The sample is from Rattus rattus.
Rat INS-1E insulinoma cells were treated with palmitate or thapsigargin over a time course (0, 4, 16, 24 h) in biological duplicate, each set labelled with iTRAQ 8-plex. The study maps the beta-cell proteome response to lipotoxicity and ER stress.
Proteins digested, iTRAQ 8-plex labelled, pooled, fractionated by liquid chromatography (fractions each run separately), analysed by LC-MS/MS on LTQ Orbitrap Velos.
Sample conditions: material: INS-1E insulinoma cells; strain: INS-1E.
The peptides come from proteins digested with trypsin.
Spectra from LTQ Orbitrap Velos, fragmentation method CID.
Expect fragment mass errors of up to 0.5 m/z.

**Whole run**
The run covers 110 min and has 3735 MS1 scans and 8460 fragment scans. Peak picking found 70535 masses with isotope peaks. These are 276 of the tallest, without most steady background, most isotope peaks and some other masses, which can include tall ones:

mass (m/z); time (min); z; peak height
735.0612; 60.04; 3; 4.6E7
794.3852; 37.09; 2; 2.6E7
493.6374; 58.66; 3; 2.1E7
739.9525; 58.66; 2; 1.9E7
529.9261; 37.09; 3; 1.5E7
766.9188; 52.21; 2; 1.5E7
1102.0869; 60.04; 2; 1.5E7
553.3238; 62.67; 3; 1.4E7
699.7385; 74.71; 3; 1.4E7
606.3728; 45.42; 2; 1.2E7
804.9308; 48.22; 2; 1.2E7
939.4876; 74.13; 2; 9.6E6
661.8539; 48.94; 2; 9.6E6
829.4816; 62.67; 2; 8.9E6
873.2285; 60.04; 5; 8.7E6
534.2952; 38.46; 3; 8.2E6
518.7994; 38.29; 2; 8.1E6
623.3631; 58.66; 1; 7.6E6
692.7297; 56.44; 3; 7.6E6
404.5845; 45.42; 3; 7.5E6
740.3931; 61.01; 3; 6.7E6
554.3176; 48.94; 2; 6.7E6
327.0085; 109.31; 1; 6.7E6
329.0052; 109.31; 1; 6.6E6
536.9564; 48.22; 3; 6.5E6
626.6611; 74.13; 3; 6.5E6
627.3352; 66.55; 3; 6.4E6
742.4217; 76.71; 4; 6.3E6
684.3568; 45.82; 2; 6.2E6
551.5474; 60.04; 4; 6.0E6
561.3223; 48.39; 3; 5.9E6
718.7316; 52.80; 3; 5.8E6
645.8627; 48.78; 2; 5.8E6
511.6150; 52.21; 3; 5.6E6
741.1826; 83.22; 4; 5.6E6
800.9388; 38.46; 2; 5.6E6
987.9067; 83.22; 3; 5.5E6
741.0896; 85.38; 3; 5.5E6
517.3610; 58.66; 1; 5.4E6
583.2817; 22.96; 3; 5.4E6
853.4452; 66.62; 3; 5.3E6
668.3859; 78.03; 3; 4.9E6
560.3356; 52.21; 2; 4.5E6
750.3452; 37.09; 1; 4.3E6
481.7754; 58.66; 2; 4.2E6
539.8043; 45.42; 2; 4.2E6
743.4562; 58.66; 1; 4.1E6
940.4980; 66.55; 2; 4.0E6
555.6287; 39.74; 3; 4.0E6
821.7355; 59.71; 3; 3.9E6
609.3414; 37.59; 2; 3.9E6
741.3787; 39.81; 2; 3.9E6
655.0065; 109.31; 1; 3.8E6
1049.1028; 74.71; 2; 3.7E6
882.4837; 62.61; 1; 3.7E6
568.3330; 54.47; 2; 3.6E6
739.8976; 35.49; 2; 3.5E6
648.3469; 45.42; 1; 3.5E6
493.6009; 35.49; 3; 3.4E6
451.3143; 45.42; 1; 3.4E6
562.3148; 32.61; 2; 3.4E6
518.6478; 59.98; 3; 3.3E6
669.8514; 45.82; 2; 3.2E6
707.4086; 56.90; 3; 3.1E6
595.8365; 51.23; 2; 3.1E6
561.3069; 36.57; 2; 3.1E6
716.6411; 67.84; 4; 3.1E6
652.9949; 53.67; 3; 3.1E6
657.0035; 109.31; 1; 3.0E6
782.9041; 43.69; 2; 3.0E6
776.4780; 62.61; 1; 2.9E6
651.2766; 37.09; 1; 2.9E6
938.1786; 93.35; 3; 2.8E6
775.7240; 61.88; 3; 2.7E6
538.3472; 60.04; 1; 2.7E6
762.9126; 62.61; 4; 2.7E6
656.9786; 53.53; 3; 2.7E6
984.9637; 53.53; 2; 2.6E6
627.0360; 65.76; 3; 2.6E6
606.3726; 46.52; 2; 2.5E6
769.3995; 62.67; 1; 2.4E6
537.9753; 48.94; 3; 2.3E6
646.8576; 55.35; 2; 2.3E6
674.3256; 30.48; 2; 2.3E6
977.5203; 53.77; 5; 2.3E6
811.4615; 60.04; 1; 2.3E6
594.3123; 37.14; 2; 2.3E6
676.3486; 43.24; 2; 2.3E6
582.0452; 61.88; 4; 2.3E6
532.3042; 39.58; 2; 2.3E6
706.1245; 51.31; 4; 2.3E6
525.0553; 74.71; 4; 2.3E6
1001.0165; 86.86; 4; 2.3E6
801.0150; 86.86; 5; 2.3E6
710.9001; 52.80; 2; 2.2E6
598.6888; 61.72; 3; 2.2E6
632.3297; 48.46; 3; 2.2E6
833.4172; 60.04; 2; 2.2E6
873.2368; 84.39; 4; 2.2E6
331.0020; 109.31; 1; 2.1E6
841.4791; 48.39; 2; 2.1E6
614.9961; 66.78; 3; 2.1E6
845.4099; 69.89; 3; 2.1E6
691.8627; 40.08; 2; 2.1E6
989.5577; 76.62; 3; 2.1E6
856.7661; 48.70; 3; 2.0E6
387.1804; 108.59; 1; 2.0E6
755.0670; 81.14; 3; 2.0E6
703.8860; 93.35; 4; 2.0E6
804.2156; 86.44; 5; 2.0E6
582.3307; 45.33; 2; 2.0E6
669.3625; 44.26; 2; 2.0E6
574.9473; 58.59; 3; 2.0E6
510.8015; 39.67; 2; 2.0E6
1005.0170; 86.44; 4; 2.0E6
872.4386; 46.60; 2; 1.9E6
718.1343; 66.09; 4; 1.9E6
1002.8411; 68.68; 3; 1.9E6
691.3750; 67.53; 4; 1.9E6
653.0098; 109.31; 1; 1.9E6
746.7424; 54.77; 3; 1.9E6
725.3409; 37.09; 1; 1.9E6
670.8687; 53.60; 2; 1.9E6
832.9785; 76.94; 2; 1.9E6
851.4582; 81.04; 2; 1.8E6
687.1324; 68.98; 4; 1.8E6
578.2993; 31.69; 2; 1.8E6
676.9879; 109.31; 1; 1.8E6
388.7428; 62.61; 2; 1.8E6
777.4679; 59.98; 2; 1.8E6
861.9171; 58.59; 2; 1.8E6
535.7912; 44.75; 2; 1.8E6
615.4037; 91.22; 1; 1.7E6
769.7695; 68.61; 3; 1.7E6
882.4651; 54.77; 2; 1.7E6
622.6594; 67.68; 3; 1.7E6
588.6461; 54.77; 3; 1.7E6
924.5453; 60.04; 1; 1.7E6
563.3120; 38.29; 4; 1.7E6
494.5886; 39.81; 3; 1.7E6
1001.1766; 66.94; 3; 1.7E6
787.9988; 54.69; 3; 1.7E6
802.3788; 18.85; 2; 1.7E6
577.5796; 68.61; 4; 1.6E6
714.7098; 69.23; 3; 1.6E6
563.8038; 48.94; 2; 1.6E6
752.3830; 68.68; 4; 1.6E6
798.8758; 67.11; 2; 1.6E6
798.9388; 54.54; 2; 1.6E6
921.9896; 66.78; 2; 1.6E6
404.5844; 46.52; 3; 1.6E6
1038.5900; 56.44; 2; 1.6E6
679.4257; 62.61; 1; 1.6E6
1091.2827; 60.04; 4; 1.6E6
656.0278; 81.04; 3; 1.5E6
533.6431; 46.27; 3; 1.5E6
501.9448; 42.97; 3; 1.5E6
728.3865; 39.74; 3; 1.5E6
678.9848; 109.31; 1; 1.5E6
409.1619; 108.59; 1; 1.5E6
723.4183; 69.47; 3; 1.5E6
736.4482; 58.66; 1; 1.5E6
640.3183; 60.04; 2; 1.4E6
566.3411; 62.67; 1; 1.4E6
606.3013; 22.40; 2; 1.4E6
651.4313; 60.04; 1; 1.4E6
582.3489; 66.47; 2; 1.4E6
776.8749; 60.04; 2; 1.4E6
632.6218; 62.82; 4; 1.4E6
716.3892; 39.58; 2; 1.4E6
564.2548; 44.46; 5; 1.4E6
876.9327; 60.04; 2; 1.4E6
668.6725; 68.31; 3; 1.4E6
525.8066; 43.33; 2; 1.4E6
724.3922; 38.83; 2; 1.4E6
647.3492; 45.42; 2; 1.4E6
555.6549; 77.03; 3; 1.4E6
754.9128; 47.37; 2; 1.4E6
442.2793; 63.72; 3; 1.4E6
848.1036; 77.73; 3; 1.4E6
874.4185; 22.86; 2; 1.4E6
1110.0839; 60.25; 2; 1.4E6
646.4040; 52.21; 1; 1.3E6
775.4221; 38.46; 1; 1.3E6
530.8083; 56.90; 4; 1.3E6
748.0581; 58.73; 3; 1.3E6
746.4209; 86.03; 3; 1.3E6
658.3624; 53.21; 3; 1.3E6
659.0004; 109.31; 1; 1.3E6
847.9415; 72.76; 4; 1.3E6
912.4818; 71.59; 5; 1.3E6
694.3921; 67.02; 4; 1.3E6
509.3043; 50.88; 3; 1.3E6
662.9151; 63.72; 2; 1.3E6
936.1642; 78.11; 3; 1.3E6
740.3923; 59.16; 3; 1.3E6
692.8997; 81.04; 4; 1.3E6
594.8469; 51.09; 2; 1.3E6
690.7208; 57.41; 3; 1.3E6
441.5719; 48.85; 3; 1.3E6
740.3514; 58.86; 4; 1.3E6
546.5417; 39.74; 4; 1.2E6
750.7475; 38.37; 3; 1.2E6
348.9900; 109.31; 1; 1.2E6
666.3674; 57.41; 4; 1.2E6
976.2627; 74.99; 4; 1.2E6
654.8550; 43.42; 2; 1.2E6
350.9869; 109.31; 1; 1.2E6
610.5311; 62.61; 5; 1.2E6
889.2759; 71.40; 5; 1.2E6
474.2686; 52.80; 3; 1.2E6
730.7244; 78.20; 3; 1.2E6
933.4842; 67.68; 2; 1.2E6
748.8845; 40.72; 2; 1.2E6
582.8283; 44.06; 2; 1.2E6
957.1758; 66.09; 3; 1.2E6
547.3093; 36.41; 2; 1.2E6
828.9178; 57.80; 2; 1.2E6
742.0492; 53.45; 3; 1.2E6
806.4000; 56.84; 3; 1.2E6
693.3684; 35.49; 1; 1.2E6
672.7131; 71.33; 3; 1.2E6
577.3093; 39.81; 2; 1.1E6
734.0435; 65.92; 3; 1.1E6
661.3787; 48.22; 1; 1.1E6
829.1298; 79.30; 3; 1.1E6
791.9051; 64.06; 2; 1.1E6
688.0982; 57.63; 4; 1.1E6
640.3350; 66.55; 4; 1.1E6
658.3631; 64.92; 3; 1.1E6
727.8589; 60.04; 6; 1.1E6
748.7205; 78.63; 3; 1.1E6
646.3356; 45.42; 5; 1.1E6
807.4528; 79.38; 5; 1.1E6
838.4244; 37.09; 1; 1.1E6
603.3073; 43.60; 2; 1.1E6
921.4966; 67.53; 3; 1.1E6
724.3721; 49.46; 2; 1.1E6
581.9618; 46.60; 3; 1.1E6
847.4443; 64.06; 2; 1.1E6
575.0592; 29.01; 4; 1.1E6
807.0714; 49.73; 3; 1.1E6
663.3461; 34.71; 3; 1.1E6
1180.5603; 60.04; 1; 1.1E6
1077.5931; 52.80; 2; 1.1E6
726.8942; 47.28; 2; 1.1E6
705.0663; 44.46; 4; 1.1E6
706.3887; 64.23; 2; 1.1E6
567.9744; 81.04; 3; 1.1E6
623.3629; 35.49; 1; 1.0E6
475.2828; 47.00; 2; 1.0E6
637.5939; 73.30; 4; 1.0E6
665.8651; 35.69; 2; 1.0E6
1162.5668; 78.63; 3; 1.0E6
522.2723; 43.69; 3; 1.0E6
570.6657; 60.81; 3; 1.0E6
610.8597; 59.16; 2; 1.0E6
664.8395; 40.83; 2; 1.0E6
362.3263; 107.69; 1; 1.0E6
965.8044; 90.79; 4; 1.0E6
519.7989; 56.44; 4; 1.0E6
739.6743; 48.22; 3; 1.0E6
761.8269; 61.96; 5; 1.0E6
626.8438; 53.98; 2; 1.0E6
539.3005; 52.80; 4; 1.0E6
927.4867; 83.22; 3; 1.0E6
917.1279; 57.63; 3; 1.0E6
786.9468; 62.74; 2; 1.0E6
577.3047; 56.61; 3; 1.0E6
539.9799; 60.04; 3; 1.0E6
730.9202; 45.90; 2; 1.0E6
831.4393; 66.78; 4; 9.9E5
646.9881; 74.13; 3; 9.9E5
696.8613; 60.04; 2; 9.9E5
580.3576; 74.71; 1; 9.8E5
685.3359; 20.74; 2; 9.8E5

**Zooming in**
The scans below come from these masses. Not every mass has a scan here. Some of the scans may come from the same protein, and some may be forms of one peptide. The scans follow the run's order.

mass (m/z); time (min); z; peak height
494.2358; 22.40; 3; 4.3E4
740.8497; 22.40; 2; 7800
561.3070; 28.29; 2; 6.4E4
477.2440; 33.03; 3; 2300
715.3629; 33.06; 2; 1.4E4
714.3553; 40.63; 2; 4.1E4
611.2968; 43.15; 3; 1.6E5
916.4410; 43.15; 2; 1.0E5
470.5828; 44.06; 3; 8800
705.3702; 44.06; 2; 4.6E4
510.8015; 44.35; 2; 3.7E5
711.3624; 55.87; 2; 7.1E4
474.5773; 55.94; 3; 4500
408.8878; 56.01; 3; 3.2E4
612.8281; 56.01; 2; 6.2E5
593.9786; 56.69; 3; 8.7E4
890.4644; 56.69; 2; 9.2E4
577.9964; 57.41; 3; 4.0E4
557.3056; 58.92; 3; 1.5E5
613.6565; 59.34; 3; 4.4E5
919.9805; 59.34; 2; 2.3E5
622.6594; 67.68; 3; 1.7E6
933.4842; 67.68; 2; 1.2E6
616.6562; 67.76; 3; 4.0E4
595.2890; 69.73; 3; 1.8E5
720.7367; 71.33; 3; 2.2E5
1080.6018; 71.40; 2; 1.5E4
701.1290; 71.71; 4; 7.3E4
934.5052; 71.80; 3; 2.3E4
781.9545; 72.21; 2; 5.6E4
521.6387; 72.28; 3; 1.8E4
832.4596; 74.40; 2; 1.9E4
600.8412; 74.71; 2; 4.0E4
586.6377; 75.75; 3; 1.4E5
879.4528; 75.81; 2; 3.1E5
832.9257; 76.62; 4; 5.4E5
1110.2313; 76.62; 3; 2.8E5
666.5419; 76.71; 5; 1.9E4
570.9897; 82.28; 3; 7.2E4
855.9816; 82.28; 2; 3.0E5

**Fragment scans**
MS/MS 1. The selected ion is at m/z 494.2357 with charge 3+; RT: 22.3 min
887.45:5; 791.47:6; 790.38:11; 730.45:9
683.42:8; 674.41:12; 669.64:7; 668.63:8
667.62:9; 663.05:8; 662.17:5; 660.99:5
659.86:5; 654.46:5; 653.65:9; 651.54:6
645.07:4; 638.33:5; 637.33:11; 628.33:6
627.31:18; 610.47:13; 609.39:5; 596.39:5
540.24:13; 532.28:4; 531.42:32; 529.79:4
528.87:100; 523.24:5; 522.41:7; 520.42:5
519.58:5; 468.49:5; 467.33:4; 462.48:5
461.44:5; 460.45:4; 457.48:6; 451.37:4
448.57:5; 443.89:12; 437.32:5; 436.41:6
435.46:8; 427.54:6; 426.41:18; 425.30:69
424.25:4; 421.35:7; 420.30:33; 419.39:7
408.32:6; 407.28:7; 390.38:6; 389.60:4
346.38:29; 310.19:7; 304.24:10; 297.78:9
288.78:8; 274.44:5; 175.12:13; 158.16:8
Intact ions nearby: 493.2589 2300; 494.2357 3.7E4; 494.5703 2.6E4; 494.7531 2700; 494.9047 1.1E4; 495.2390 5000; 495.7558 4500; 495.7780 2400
Peptide call: (itraq8)-DRDYSDYSR - 99%
Source protein: Pre-mRNA-splicing factor CWC22 homolog (LOC134479416, A0ABK0LKE9, Rattus norvegicus)
Peak labels: y1-NH3 at 158.16; y1 at 175.12; b2^2 at 288.78; b3^2 at 346.38; y3-H2O at 407.28; b1 at 420.30; b1 M+1 at 421.35; y3 at 425.30; y3 M+1 at 426.41; b6^2 at 528.87; y8^2 at 531.42; y4 at 540.24; b7^2 at 610.47; y5 at 627.31; y5 M+1 at 628.33; b8^2 at 653.65; b3-NH3 at 674.41; y6 at 790.38; y6 M+1 at 791.47

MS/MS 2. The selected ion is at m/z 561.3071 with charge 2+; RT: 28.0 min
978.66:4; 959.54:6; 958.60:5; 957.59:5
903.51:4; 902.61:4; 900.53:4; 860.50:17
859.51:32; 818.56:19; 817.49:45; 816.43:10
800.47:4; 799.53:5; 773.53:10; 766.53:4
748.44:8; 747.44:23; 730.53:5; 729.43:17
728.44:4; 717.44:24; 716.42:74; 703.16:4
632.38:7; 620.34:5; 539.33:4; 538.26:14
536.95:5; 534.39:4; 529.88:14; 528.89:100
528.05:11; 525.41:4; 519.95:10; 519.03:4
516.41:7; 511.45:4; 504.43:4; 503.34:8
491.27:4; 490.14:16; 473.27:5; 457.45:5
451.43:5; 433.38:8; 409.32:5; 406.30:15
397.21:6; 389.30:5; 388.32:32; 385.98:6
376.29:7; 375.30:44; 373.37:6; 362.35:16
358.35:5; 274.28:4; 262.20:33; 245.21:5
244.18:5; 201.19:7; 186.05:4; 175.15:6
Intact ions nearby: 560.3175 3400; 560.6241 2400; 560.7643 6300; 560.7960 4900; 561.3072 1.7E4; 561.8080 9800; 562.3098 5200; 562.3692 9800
Peptide call: (itraq8)-TPEDLSR - 99%
Source protein: Mitotic arrest deficient 1 like 1 (Mad1l1, A0A8I6A596, Rattus norvegicus)
Peak labels: y1 at 175.15; y2-H2O at 244.18; y2 at 262.20; y3 at 375.30; y3 M+1 at 376.29; b1 at 406.30; y4-NH3 at 473.27; b2 at 503.34; b3 at 632.38; y6 at 716.42; y6 M+1 at 717.44; b4-H2O at 729.43; b4-H2O M+1 at 730.53; b4 at 747.44; b4 M+1 at 748.44

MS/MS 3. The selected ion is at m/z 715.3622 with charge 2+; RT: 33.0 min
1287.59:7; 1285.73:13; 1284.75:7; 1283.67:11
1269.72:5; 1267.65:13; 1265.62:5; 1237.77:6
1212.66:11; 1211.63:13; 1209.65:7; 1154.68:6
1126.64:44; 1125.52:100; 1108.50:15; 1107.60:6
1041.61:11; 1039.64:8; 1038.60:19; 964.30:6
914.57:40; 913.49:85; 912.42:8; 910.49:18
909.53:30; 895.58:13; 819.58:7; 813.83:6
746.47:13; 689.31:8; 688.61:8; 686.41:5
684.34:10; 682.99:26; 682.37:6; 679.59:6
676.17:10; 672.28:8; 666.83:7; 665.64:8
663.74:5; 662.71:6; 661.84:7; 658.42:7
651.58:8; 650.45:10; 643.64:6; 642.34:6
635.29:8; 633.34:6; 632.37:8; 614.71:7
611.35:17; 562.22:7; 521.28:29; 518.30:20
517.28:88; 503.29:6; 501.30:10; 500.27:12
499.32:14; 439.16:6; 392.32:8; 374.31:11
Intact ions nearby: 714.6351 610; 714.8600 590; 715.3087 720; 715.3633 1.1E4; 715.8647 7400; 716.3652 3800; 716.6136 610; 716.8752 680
Peptide call: (itraq8)-SEYNDQLTR - 99%
Source protein: Carnitine O-palmitoyltransferase 2, mitochondrial (Cpt2, P18886, Rattus norvegicus)
Peak labels: b1 at 392.32; y4-H2O at 499.32; b2-H2O at 503.29; y4 at 517.28; y4 M+1 at 518.30; b2 at 521.28; y5 at 632.37; b3 at 684.34; y6 at 746.47; b5-H2O at 895.58; y7 at 909.53; y7 M+1 at 910.49; b5 at 913.49; b5 M+1 at 914.57; y8 at 1038.60; y8 M+1 at 1039.64; b6 at 1041.61; b7 at 1154.68; b8-H2O at 1237.77

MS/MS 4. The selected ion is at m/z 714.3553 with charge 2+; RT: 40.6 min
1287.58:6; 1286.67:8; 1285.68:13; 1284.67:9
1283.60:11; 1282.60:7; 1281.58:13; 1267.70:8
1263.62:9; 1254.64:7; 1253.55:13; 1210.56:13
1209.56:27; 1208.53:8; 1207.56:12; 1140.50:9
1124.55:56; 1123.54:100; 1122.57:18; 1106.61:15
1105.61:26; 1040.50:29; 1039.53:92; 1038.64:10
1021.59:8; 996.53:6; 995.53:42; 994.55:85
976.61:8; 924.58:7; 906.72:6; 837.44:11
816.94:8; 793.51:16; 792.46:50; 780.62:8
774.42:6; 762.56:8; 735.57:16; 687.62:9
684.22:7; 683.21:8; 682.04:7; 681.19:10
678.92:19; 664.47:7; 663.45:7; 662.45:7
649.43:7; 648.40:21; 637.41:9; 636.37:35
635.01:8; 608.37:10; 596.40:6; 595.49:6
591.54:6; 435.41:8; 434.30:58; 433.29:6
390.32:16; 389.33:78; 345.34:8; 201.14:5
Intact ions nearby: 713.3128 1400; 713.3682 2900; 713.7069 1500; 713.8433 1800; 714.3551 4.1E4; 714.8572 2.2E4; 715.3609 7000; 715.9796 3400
Peptide call: unassigned

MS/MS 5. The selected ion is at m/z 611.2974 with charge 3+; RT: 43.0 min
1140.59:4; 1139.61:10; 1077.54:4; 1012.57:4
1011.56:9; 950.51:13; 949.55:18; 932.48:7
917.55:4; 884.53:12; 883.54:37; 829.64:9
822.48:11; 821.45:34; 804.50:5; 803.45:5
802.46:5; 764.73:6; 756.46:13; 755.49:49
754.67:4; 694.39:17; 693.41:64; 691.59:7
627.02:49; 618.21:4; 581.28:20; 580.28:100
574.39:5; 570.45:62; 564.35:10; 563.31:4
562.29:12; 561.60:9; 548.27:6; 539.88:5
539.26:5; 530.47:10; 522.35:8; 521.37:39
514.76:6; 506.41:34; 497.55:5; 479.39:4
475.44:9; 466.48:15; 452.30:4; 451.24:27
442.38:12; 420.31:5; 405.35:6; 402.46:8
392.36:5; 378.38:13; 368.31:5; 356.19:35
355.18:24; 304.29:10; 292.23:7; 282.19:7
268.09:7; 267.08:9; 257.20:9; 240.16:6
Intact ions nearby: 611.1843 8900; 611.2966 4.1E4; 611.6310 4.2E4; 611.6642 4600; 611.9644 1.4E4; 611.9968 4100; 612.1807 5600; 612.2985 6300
Peptide call: (itraq8)-SEAYQQQIEM(ox)ER - 99%
Source protein: Dystonin (Dst, A0A8I5ZQD4, Rattus norvegicus)
Peak labels: y2 at 304.29; b4^2 at 378.38; b1 at 392.36; y6-H2O^2 at 402.46; b5^2 at 442.38; y3 at 451.24; y3 M+1 at 452.30; y7-H2O^2 at 466.48; y7^2 at 475.44; b6^2 at 506.41; b2 at 521.37; b2 M+1 at 522.35; y8-H2O^2 at 530.47; y8^2 at 539.26; b7-H2O^2 at 561.60; y4-H2O at 562.29; a3 at 564.35; b7^2 at 570.45; b3-H2O at 574.39; y4 at 580.28; y4 M+1 at 581.28; b8^2 at 627.02; b9^2 at 691.59; y5 at 693.41; y5 M+1 at 694.39; b4 at 755.49; b4 M+1 at 756.46; y6 at 821.45; y6 M+1 at 822.48; b11^2 at 829.64; b5 at 883.54; b5 M+1 at 884.53; y7-NH3 at 932.48; y7 at 949.55; y7 M+1 at 950.51; b6 at 1011.56; b6 M+1 at 1012.57; y8 at 1077.54; b7 at 1139.61; b7 M+1 at 1140.59

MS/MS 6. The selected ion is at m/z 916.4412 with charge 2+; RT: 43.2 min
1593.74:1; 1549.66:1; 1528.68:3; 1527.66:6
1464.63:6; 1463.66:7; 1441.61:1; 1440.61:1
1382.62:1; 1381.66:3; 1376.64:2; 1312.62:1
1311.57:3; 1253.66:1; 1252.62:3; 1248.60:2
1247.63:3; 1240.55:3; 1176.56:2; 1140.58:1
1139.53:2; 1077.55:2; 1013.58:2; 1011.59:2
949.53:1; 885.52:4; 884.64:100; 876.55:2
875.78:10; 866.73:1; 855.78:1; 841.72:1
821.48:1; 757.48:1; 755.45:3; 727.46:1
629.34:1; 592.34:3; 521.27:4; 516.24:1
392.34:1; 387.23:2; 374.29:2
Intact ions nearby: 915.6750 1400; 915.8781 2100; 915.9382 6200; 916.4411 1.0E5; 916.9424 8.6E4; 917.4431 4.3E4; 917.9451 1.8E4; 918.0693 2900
Same neutral mass as scan 5, in a different charge state and at about the same time. The peaks in common include scan 5's b2, b4, b6 and b7.
Peptide call: (itraq8)-SEAYQQQIEM(ox)ER - 90%
Source protein: Dystonin (Dst, A0A8I5ZQD4, Rattus norvegicus)
Peak labels: b2 at 521.27; b3 at 592.34; b4 at 755.45; b6 at 1011.59; b7 at 1139.53; b7 M+1 at 1140.58; y9 at 1240.55; b8 at 1252.62; b8 M+1 at 1253.66; y10 at 1311.57; y10 M+1 at 1312.62; b9 at 1381.66; b9 M+1 at 1382.62; b10 at 1528.68

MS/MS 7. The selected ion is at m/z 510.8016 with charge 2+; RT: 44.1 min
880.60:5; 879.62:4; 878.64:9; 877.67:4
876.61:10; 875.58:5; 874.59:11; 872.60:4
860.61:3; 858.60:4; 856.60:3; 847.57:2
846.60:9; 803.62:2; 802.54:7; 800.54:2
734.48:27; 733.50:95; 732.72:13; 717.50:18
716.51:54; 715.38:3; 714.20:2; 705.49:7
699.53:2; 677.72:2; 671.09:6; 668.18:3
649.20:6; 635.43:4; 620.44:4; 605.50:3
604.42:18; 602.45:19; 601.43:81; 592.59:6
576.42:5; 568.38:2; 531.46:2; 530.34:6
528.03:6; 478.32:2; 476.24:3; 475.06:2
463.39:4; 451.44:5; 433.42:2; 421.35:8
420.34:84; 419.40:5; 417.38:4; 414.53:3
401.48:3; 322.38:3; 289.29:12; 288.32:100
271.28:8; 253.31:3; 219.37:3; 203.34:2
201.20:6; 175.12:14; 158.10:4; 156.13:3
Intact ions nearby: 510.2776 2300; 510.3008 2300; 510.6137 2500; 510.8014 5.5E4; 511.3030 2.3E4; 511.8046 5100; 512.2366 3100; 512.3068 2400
Peptide call: no peptide assigned

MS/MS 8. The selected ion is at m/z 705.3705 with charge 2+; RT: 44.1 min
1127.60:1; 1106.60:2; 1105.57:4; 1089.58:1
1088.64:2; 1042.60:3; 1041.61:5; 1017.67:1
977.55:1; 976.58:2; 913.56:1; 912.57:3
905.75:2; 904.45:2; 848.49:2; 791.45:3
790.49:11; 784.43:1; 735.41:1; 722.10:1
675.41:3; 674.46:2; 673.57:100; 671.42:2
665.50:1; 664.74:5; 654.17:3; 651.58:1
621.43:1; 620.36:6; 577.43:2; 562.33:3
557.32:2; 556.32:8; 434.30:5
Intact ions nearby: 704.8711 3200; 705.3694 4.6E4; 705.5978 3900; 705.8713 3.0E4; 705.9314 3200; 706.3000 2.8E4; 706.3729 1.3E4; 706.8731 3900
Peptide call: (itraq8)-EQIDNLAM(ox)R - 90%
Source protein: RING-type E3 ubiquitin transferase (Rlim, F7EY25, Rattus norvegicus)
Peak labels: b1 at 434.30; b2 at 562.33; y5 at 620.36; y5 M+1 at 621.43; b3 at 675.41; b4 at 790.49; b4 M+1 at 791.45; y8 at 976.58; y8 M+1 at 977.55; b7 at 1088.64; b7 M+1 at 1089.58

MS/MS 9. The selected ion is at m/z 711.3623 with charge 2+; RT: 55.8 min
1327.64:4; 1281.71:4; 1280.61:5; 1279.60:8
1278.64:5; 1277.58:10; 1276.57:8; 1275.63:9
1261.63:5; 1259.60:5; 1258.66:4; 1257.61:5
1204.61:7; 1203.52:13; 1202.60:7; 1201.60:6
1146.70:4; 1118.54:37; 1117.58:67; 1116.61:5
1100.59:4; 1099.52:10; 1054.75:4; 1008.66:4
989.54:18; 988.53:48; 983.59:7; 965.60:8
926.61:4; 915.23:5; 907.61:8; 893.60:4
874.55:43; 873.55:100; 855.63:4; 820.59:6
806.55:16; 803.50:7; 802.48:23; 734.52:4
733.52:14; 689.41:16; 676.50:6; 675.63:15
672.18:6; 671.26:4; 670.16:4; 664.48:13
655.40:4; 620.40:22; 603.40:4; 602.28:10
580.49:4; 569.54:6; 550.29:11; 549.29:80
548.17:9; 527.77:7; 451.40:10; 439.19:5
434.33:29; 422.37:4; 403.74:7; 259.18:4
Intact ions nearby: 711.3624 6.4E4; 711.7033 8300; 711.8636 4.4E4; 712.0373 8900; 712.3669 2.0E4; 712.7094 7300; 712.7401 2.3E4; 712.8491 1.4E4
Peptide call: (itraq8)-EDAISYYTR - 99%
Source protein: Transmembrane protein 63a (Tmem63a, A0A0G2JVY4, Rattus norvegicus)
Peak labels: y2-NH3 at 259.18; y3-NH3 at 422.37; b1 at 434.33; y3 at 439.19; b2 at 549.29; b2 M+1 at 550.29; y4 or b3-H2O at 602.28; b3 at 620.40; y5 at 689.41; b4 at 733.52; b4 M+1 at 734.52; y6 at 802.48; b5 at 820.59; y7-H2O at 855.63; y7 at 873.55; y7 M+1 at 874.55; b6-H2O at 965.60; b6 at 983.59; y8 at 988.53; y8 M+1 at 989.54; b7 at 1146.70

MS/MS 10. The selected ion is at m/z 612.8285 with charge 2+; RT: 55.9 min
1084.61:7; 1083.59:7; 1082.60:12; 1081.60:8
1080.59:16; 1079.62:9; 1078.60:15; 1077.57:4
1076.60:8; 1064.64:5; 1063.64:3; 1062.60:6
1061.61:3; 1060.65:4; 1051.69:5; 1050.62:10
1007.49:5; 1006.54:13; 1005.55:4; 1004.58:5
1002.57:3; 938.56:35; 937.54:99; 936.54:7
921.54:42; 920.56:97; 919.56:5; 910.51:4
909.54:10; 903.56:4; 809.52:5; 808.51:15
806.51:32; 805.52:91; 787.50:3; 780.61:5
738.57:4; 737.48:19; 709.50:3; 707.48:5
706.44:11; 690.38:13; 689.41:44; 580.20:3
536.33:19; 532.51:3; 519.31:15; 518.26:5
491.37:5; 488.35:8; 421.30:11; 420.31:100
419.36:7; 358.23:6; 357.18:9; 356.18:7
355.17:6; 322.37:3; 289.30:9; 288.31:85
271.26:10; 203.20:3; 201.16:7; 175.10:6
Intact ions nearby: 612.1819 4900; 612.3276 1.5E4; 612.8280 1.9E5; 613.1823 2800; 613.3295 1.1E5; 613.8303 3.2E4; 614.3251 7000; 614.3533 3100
Peptide call: (itraq8)-DVW(diox)AELR - 90%
Source protein: Carnitine O-palmitoyltransferase 2, mitochondrial (Cpt2, P18886, Rattus norvegicus)
Peak labels: y1 at 175.10; y2-NH3 at 271.26; y2 at 288.31; b1 at 420.31; b1 M+1 at 421.30; y4 at 488.35; a2 at 491.37; b2 at 519.31; y5-NH3 at 689.41; y5-NH3 M+1 at 690.38; y5 at 706.44; y5 M+1 at 707.48; a3 at 709.50; b3 at 737.48; b3 M+1 at 738.57; y6-H2O at 787.50; y6 at 805.52; y6 M+1 at 806.51; b4 at 808.51; b4 M+1 at 809.52; a5 at 909.54; b5-H2O at 919.56; b5 at 937.54; b5 M+1 at 938.56; b6 at 1050.62; b6 M+1 at 1051.69

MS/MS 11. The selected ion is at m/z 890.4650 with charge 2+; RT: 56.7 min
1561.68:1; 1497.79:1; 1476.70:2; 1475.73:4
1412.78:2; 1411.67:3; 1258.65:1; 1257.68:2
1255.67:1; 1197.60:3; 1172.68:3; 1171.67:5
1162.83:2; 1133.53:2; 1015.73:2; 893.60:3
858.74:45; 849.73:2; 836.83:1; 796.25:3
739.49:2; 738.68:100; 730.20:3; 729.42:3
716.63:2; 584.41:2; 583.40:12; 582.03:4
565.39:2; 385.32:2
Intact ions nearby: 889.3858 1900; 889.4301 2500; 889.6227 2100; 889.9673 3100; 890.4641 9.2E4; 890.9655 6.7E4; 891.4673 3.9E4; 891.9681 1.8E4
Peptide call: (ac)-M(ox)DPSEFK(itraq8)PTPLR - 99%
Source protein: DNA repair protein SWI5 homolog (Swi5, A0A8L2QIG3, Rattus norvegicus)
Peak labels: y3 at 385.32; y5-H2O at 565.39; y7^2 at 582.03; y5 at 583.40; y5 M+1 at 584.41; y10-H2O^2 at 729.42; y10^2 at 738.68; y11^2 at 796.25; y6 at 1015.73; y7 at 1162.83; b7 at 1197.60; b10-NH3 at 1475.73; b10-NH3 M+1 at 1476.70

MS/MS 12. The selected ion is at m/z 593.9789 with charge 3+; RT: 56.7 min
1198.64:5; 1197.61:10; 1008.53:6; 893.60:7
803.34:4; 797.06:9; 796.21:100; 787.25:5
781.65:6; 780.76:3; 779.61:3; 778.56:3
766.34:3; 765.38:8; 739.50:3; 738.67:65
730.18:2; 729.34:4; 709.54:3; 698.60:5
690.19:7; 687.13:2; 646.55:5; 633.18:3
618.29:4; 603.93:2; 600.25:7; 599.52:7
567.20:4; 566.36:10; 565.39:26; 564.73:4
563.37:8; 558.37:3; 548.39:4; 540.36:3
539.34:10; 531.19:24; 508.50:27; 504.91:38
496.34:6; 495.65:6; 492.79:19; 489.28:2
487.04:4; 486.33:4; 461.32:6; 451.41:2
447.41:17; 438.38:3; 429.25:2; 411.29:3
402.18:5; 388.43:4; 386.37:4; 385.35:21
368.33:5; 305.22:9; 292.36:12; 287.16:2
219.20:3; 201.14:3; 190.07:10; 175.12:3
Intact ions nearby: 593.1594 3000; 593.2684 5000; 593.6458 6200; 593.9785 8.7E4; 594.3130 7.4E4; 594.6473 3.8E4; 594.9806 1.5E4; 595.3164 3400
Same neutral mass as scan 11, at another charge and at about the same time. The peaks in common include scan 11's b7, y3, y10^2 and y11^2.
Peptide call: (ac)-M(ox)DPSEFK(itraq8)PTPLR - 99%
Source protein: DNA repair protein SWI5 homolog (Swi5, A0A8L2QIG3, Rattus norvegicus)
Peak labels: y1 at 175.12; b1 at 190.07; b2-H2O at 287.16; y5^2 at 292.36; b2 at 305.22; y3-NH3 at 368.33; y3 at 385.35; y3 M+1 at 386.37; b3 at 402.18; y4 at 486.33; b4 at 489.28; y10^3 at 492.79; y6^2 at 508.50; y11^3 at 531.19; y5-H2O at 565.39; b7^2 at 599.52; b5-H2O at 600.25; b5 at 618.29; y8^2 at 646.55; b9^2 at 698.60; y10^2 at 738.67; b6 at 765.38; b6 M+1 at 766.34; y11^2 at 796.21; b7 at 1197.61; b7 M+1 at 1198.64

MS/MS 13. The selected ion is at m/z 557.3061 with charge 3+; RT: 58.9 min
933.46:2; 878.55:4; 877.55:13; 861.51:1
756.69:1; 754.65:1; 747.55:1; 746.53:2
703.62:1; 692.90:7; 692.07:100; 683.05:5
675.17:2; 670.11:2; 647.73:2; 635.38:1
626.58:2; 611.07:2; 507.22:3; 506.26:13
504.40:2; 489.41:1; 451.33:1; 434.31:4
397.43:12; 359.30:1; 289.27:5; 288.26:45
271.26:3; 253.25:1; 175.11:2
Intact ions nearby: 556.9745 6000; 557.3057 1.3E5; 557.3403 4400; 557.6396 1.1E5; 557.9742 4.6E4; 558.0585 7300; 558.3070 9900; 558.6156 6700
Peptide call: unknown

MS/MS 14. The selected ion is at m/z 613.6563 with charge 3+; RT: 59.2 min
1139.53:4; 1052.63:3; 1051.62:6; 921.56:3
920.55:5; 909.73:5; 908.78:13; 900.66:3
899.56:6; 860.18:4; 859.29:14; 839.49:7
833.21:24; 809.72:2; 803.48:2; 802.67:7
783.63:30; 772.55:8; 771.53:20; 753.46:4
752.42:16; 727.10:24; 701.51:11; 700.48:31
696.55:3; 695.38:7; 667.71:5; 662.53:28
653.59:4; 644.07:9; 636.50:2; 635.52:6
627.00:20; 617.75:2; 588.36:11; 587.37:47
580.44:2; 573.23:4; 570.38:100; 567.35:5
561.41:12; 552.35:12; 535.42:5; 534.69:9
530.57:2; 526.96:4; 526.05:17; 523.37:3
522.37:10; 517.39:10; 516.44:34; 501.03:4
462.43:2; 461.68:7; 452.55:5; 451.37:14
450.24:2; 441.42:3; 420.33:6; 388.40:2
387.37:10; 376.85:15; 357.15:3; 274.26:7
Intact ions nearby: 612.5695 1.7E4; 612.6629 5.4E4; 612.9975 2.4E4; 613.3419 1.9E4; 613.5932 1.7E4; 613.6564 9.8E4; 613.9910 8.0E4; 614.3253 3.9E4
Peptide call: (itraq8)-DM(ox)QGSTQALAEIVR - 99%
Source protein: Dystonin (Dst, A0A8I5ZQD4, Rattus norvegicus)
Peak labels: y2 at 274.26; b4^2 at 376.85; y3 at 387.37; y3 M+1 at 388.40; b1 at 420.33; y8^2 at 450.24; y9^2 at 501.03; y4 at 516.44; y4 M+1 at 517.39; b7-H2O^2 at 526.05; b7^2 at 534.69; b8-H2O^2 at 561.41; b2 at 567.35; b8^2 at 570.38; y5 at 587.37; y5 M+1 at 588.36; b9^2 at 627.00; b10^2 at 662.53; b3 at 695.38; b3 M+1 at 696.55; y6 at 700.48; y6 M+1 at 701.51; b11^2 at 727.10; b4 at 752.42; y7 at 771.53; y7 M+1 at 772.55; b12^2 at 783.63; b13^2 at 833.21; b5 at 839.49; y8 at 899.56; y8 M+1 at 900.66; b8 at 1139.53

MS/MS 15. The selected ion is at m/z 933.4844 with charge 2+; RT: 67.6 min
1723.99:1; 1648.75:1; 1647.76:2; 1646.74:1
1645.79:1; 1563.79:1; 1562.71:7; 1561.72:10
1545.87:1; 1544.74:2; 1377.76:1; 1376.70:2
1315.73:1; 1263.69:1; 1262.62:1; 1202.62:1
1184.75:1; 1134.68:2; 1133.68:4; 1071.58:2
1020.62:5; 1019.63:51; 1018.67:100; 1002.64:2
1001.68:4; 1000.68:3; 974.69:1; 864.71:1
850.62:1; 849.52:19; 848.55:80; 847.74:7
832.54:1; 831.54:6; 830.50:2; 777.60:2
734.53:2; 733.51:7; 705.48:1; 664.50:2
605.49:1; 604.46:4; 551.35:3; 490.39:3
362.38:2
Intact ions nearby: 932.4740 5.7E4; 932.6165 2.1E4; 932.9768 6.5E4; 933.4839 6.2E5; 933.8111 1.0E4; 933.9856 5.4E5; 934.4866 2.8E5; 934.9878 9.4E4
Peptide call: (itraq8)-GQNEDPGSLLTQFR - 99%
Source protein: Amino acid transporter heavy chain SLC3A2 (Slc3a2, Q794F9, Rattus norvegicus)
Peak labels: b1 at 362.38; b2 at 490.39; y4 at 551.35; b3 at 604.46; b3 M+1 at 605.49; y5 at 664.50; b4 at 733.51; b4 M+1 at 734.53; y6 at 777.60; b5-H2O at 830.50; b5-NH3 at 831.54; b5-NH3 M+1 at 832.54; b5 at 848.55; b5 M+1 at 849.52; y9-H2O at 1000.68; y9-NH3 at 1001.68; b7 at 1002.64; y9 at 1018.67; y9 M+1 at 1019.63; b8-H2O at 1071.58; y10 at 1133.68; y10 M+1 at 1134.68; y12 at 1376.70; y12 M+1 at 1377.76

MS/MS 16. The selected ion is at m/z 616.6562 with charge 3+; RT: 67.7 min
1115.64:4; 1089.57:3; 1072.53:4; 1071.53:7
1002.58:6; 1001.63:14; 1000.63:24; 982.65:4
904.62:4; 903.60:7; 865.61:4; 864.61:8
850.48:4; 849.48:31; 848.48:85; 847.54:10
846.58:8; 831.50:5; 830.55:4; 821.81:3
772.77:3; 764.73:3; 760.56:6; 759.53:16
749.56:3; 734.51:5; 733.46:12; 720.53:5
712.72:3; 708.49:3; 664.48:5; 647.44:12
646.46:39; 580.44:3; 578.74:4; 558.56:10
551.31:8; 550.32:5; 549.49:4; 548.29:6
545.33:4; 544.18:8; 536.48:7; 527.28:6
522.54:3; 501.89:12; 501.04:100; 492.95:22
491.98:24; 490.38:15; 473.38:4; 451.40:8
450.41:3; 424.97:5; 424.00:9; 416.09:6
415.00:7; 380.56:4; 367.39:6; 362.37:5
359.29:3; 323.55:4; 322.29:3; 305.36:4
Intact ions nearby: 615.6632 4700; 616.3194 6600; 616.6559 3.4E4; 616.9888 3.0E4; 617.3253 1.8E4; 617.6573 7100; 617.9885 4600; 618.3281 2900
Peptide call: none found

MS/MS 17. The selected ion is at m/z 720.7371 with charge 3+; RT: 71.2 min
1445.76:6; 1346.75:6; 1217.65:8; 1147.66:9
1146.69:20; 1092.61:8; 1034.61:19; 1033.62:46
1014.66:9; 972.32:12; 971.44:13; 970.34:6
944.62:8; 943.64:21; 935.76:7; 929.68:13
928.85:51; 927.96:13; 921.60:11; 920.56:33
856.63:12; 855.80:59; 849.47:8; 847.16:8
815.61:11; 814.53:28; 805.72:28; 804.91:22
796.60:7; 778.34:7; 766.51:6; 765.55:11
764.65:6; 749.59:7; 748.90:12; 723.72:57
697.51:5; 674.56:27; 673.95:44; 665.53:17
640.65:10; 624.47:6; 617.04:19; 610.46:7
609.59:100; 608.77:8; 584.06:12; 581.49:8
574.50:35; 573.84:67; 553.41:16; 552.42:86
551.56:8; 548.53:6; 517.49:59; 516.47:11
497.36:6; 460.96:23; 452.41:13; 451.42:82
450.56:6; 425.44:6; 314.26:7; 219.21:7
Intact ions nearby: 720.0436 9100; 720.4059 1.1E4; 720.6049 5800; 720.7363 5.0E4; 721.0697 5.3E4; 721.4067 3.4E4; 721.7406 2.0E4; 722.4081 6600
Peptide call: (itraq8)-AEGSEAALLAEVYTK(itraq8) - 99%
Source protein: ATP-binding cassette sub-family F member 3 (Abcf3, Q66H39, Rattus norvegicus)
Peak labels: y1 at 451.42; y1 M+1 at 452.41; b7^2 at 460.96; b8^2 at 517.49; y2 at 552.42; y2 M+1 at 553.41; b9^2 at 573.84; b10^2 at 609.59; b11^2 at 673.95; y3-H2O at 697.51; b12^2 at 723.72; b5 at 778.34; y4-H2O at 796.60; b13^2 at 804.91; y4 at 814.53; y4 M+1 at 815.61; b6 at 849.47; b14^2 at 855.80; b7 at 920.56; b7 M+1 at 921.60; y5 at 943.64; y5 M+1 at 944.62; y6 at 1014.66; b8 at 1033.62; b8 M+1 at 1034.61; b9 at 1146.69; b9 M+1 at 1147.66; b10 at 1217.65; b11 at 1346.75; b12 at 1445.76

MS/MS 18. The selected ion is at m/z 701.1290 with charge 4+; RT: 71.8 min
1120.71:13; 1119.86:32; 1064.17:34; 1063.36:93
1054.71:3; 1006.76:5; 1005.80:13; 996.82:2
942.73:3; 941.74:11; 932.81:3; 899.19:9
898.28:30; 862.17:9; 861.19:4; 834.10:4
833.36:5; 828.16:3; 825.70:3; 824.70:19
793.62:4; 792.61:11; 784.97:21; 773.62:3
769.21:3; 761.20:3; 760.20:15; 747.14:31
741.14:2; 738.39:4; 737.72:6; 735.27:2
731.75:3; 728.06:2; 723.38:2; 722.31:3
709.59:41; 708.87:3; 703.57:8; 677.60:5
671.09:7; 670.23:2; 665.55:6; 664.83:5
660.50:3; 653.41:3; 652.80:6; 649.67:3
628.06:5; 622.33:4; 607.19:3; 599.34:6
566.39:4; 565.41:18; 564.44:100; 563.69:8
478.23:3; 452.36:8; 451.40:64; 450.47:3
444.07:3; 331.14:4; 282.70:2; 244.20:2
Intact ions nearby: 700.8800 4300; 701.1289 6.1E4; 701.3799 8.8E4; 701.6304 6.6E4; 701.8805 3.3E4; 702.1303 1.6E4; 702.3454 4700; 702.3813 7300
Peptide call: (itraq8)-NLQLLM(ox)DRVDEM(ox)SQDIIK(itraq8) - 99%
Source protein: Eukaryotic translation initiation factor 3 subunit H (Eif3h, Q6P9U8, Rattus norvegicus)
Peak labels: y1 at 451.40; y1 M+1 at 452.36; y2 at 564.44; y2 M+1 at 565.41; y3 at 677.60; b10^2 at 760.20; b4 at 773.62; y4 at 792.61; y4 M+1 at 793.62; b11^2 at 824.70; b12^2 at 898.28; b13^2 at 941.74; b14^2 at 1005.80; b15^2 at 1063.36; b16^2 at 1119.86

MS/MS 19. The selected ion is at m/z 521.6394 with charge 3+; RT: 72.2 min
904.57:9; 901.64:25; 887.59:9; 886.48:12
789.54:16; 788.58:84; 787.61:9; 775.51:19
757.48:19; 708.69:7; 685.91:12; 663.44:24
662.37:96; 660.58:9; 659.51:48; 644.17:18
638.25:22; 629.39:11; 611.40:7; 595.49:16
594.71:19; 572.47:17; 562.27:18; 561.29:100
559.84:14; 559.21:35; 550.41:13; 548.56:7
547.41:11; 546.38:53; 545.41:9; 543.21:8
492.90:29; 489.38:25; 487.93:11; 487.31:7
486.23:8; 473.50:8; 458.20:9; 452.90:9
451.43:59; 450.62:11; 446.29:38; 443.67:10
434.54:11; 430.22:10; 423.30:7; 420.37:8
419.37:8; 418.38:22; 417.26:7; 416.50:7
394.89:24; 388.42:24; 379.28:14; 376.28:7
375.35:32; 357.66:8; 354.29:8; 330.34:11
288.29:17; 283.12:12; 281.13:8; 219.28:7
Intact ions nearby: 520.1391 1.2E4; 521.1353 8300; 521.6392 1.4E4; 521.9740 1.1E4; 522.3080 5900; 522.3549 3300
Peptide call: (itraq8)-LAGLELTDASLR - 99%
Source protein: F-box and leucine-rich repeat protein 19 (Fbxl19, A0A0G2KB30, Rattus norvegicus)
Peak labels: y2 at 288.29; y3 at 375.35; y3 M+1 at 376.28; y7^2 at 388.42; b1 at 418.38; b1 M+1 at 419.37; y4 at 446.29; b6^2 at 451.43; y8^2 at 452.90; b2 at 489.38; b7-H2O^2 at 492.90; b3 at 546.38; b3 M+1 at 547.41; b8-H2O^2 at 550.41; b8^2 at 559.21; y5 at 561.29; y5 M+1 at 562.27; b10-H2O^2 at 629.39; b4 at 659.51; b4 M+1 at 660.58; y6 at 662.37; y6 M+1 at 663.44; b11-H2O^2 at 685.91; y7 at 775.51; b5 at 788.58; b5 M+1 at 789.54; b6 at 901.64; y8 at 904.57

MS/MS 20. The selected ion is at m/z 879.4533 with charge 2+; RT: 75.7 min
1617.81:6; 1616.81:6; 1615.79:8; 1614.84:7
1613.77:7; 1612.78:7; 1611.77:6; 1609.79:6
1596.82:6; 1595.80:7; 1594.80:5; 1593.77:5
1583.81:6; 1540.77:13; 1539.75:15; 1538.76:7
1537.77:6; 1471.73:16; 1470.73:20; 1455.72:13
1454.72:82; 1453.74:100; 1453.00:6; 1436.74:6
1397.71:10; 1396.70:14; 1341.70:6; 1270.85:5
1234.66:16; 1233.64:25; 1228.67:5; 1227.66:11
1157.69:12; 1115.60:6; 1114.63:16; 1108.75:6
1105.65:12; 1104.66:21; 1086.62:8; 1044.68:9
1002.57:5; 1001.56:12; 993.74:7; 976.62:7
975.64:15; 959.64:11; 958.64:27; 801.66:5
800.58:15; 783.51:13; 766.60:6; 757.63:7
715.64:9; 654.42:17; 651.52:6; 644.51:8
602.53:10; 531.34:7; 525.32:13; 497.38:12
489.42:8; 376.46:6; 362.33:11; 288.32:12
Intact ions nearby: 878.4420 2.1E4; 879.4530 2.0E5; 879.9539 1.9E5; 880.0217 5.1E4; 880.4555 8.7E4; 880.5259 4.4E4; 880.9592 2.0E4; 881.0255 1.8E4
Peptide call: (itraq8)-GYEEW(diox)LLNEIR - 90%
Source protein: Alpha-actinin-4 (Actn4, Q9QXQ0, Rattus norvegicus) (or a close relative)
Peak labels: y2 at 288.32; b1 at 362.33; a2 at 497.38; b2 at 525.32; y4 at 531.34; y5 at 644.51; b3 at 654.42; y6 at 757.63; b4 at 783.51; y7-NH3 at 958.64; y7-NH3 M+1 at 959.64; y7 at 975.64; y7 M+1 at 976.62; b5 at 1001.56; b5 M+1 at 1002.57; y8-H2O or a6 at 1086.62; y8 at 1104.66; y8 M+1 at 1105.65; b6 at 1114.63; b6 M+1 at 1115.60; b7 at 1227.66; b7 M+1 at 1228.67; y9 at 1233.64; y9 M+1 at 1234.66; b8 at 1341.70; y10 at 1396.70; y10 M+1 at 1397.71; b9-NH3 at 1453.74; b9-NH3 M+1 at 1454.72; b9 at 1470.73; b9 M+1 at 1471.73; b10 at 1583.81

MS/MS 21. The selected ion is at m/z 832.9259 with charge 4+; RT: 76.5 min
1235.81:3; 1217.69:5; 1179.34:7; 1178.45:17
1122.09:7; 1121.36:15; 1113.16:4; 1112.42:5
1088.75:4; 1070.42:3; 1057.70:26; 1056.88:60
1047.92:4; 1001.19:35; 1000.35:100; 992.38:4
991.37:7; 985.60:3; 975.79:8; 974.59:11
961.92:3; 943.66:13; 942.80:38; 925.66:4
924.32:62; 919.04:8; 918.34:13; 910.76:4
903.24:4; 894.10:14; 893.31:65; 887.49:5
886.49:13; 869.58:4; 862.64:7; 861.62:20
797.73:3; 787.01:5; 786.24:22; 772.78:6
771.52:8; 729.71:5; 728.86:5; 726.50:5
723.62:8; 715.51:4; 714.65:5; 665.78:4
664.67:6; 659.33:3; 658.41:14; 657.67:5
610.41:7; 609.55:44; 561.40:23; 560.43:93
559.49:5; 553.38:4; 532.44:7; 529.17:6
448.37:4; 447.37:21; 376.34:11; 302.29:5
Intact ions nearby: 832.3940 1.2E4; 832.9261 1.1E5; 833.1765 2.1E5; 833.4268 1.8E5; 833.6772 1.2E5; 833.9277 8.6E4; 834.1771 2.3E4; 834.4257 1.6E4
Peptide call: (itraq8)-AALPGM(ox)LNELDVDVNEGSLM(ox)ELQGHIAR - 99%
Source protein: Nucleoporin 205 (Nup205, A0A8I5ZJ67, Rattus norvegicus)
Peak labels: b1 at 376.34; b2 at 447.37; b2 M+1 at 448.37; a3 at 532.44; y5 at 553.38; b3 at 560.43; b3 M+1 at 561.40; b9^2 at 609.55; b5 at 714.65; b11^2 at 723.62; y14^2 at 786.24; b6 at 861.62; b6 M+1 at 862.64; y16^2 at 893.31; y17^2 at 942.80; b7 at 974.59; y18^2 at 1000.35; y19^2 at 1056.88; b8 at 1088.75; y20^2 or b19-H2O^2 at 1121.36; y21^2 at 1178.45; b9 at 1217.69

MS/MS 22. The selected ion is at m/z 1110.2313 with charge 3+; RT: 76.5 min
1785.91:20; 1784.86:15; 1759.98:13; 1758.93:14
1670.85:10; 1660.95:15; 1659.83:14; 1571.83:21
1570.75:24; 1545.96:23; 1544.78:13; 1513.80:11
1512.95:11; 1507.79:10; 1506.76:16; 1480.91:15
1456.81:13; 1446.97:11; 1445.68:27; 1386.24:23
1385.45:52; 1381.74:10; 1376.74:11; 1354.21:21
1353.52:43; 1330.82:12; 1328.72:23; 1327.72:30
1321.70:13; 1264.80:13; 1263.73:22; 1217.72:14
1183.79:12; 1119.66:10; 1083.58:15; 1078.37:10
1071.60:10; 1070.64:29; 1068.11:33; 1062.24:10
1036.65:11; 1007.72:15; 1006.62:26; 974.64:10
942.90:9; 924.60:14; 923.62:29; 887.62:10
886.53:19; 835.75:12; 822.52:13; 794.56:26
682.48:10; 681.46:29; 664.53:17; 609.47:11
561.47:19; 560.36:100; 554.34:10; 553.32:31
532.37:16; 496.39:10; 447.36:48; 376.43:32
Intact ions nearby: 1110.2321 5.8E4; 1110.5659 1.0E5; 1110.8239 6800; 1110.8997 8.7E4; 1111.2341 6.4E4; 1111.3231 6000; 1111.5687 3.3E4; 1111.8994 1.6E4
The same neutral mass as scan 21, at another charge and at about the same time. Shared peaks include scan 21's b1, b2, b3, b7, b9, y5 and y17^2.
Peptide call: (itraq8)-AALPGM(ox)LNELDVDVNEGSLM(ox)ELQGHIAR - 99%
Source protein: Nucleoporin 205 (Nup205, A0A8I5ZJ67, Rattus norvegicus)
Peak labels: b1 at 376.43; b2 at 447.36; y4 at 496.39; a3 at 532.37; y5 at 553.32; y5 M+1 at 554.34; b3 at 560.36; b3 M+1 at 561.47; y12^2 or y6-NH3 at 664.53; y6 at 681.46; y6 M+1 at 682.48; y7 at 794.56; y15^2 at 835.75; y8 at 923.62; y8 M+1 at 924.60; y17^2 at 942.90; b7 at 974.64; y9 at 1070.64; y9 M+1 at 1071.60; y10 at 1183.79; b9 at 1217.72; y12 at 1327.72; y12 M+1 at 1328.72; b10 at 1330.82; y25^2 at 1385.45; b11 at 1445.68; y13 at 1456.81; b12 at 1544.78; y14 at 1570.75; y14 M+1 at 1571.83; b13 at 1659.83; b13 M+1 at 1660.95; b14 at 1758.93; b14 M+1 at 1759.98; y16 at 1784.86; y16 M+1 at 1785.91

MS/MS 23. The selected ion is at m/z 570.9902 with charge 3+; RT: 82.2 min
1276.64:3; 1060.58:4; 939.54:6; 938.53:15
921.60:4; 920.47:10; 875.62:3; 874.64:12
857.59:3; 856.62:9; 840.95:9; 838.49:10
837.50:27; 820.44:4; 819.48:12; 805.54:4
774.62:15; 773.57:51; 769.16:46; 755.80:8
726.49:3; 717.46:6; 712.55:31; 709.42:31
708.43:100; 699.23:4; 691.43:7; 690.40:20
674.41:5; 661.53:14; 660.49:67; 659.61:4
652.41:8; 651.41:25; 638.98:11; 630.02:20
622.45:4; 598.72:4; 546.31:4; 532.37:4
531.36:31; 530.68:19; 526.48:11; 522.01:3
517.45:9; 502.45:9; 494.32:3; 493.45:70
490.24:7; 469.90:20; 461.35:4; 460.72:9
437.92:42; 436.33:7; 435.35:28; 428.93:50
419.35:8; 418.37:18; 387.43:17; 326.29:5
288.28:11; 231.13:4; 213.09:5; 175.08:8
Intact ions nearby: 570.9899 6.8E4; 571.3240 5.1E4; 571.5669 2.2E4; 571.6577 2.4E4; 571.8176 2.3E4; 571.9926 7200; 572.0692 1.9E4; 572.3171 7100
Peptide call: (itraq8)-LLEITEGSEFLR - 99%
Source protein: Iron-sulfur cluster assembly 2 homolog, mitochondrial (Isca2, A0A8I5ZSL2, Rattus norvegicus)
Peak labels: y1 at 175.08; y2 at 288.28; y5^2 at 326.29; b4^2 at 387.43; b1 at 418.37; y3 at 435.35; y3 M+1 at 436.33; b5^2 at 437.92; y8^2 at 469.90; b6-H2O^2 at 493.45; b6^2 at 502.45; y9-H2O^2 at 517.45; b7-H2O^2 at 522.01; y9^2 at 526.48; b7^2 at 530.68; y4-H2O at 546.31; b9-H2O^2 at 630.02; y5 at 651.41; y5 M+1 at 652.41; b3 at 660.49; b3 M+1 at 661.53; y6-H2O at 690.40; y6 at 708.43; y6 M+1 at 709.42; b10^2 at 712.55; b11^2 at 769.16; b4 at 773.57; b4 M+1 at 774.62; y7-H2O at 819.48; y7 at 837.50; y7 M+1 at 838.49; b5-H2O at 856.62; b5-H2O M+1 at 857.59; b5 at 874.64; b5 M+1 at 875.62; y8-H2O at 920.47; y8-H2O M+1 at 921.60; y8 at 938.53; y8 M+1 at 939.54; b7 at 1060.58

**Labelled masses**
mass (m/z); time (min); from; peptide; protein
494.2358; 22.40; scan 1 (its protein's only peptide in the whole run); (itraq8)-DRDYSDYSR; Pre-mRNA-splicing factor CWC22 homolog (A0ABK0LKE9) (rests on one peptide)
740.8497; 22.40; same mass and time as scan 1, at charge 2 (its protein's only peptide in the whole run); (itraq8)-DRDYSDYSR; Pre-mRNA-splicing factor CWC22 homolog (A0ABK0LKE9) (rests on one peptide)
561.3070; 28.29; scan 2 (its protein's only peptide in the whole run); (itraq8)-TPEDLSR; Mad1l1 (rests on one peptide)
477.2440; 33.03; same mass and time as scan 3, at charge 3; (itraq8)-SEYNDQLTR; Cpt2
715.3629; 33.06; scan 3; (itraq8)-SEYNDQLTR; Cpt2
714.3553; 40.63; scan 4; unassigned; -
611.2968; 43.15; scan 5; (itraq8)-SEAYQQQIEM(ox)ER; Dst
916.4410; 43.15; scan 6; (itraq8)-SEAYQQQIEM(ox)ER; Dst
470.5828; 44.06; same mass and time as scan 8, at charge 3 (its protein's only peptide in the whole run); (itraq8)-EQIDNLAM(ox)R; Rlim (rests on one peptide)
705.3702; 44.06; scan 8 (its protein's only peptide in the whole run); (itraq8)-EQIDNLAM(ox)R; Rlim (rests on one peptide)
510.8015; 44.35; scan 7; unassigned; -
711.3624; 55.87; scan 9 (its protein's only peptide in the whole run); (itraq8)-EDAISYYTR; Tmem63a (rests on one peptide)
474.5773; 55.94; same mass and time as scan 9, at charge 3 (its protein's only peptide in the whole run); (itraq8)-EDAISYYTR; Tmem63a (rests on one peptide)
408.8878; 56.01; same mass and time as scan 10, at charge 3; (itraq8)-DVW(diox)AELR; Cpt2
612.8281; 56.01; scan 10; (itraq8)-DVW(diox)AELR; Cpt2
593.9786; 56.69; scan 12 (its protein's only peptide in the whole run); (ac)-M(ox)DPSEFK(itraq8)PTPLR; Swi5 (rests on one peptide)
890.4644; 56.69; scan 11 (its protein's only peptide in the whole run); (ac)-M(ox)DPSEFK(itraq8)PTPLR; Swi5 (rests on one peptide)
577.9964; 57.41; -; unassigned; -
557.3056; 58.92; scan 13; unassigned; -
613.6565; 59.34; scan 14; (itraq8)-DM(ox)QGSTQALAEIVR; Dst
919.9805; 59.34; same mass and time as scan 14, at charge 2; (itraq8)-DM(ox)QGSTQALAEIVR; Dst
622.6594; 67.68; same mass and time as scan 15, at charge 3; (itraq8)-GQNEDPGSLLTQFR; Slc3a2
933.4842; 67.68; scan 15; (itraq8)-GQNEDPGSLLTQFR; Slc3a2
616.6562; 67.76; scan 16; unassigned; -
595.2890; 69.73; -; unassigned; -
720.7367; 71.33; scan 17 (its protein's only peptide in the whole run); (itraq8)-AEGSEAALLAEVYTK(itraq8); Abcf3 (rests on one peptide)
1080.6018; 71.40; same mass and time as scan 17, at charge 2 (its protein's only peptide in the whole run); (itraq8)-AEGSEAALLAEVYTK(itraq8); Abcf3 (rests on one peptide)
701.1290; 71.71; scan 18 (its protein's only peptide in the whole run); (itraq8)-NLQLLM(ox)DRVDEM(ox)SQDIIK(itraq8); Eif3h (rests on one peptide)
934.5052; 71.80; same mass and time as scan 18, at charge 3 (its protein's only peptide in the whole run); (itraq8)-NLQLLM(ox)DRVDEM(ox)SQDIIK(itraq8); Eif3h (rests on one peptide)
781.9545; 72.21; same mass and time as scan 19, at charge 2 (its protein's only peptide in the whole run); (itraq8)-LAGLELTDASLR; Fbxl19 (rests on one peptide)
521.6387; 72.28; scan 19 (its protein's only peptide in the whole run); (itraq8)-LAGLELTDASLR; Fbxl19 (rests on one peptide)
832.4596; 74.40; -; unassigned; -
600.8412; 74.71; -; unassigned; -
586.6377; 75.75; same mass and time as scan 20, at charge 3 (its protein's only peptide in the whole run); (itraq8)-GYEEW(diox)LLNEIR; Actn4 (or a close relative) (rests on one peptide)
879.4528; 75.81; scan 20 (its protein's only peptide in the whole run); (itraq8)-GYEEW(diox)LLNEIR; Actn4 (or a close relative) (rests on one peptide)
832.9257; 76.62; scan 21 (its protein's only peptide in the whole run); (itraq8)-AALPGM(ox)LNELDVDVNEGSLM(ox)ELQGHIAR; Nup205 (rests on one peptide)
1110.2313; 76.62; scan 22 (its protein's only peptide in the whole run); (itraq8)-AALPGM(ox)LNELDVDVNEGSLM(ox)ELQGHIAR; Nup205 (rests on one peptide)
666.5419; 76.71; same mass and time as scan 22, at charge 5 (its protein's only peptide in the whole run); (itraq8)-AALPGM(ox)LNELDVDVNEGSLM(ox)ELQGHIAR; Nup205 (rests on one peptide)
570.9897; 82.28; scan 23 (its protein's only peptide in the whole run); (itraq8)-LLEITEGSEFLR; Isca2 (rests on one peptide)
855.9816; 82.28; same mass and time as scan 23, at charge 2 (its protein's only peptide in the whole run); (itraq8)-LLEITEGSEFLR; Isca2 (rests on one peptide)

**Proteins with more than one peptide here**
- Scans 3 and 10: 2 peptides of Carnitine O-palmitoyltransferase 2, mitochondrial (Cpt2, P18886, Rattus norvegicus). These scans cover residues 143-151 and 297-303 of its 658 residues.
- Scans 5, 6 and 14: 2 peptides of Dystonin (Dst, A0A8I5ZQD4, Rattus norvegicus). These scans cover residues 3780-3793 and 6408-6419 of its 7701 residues.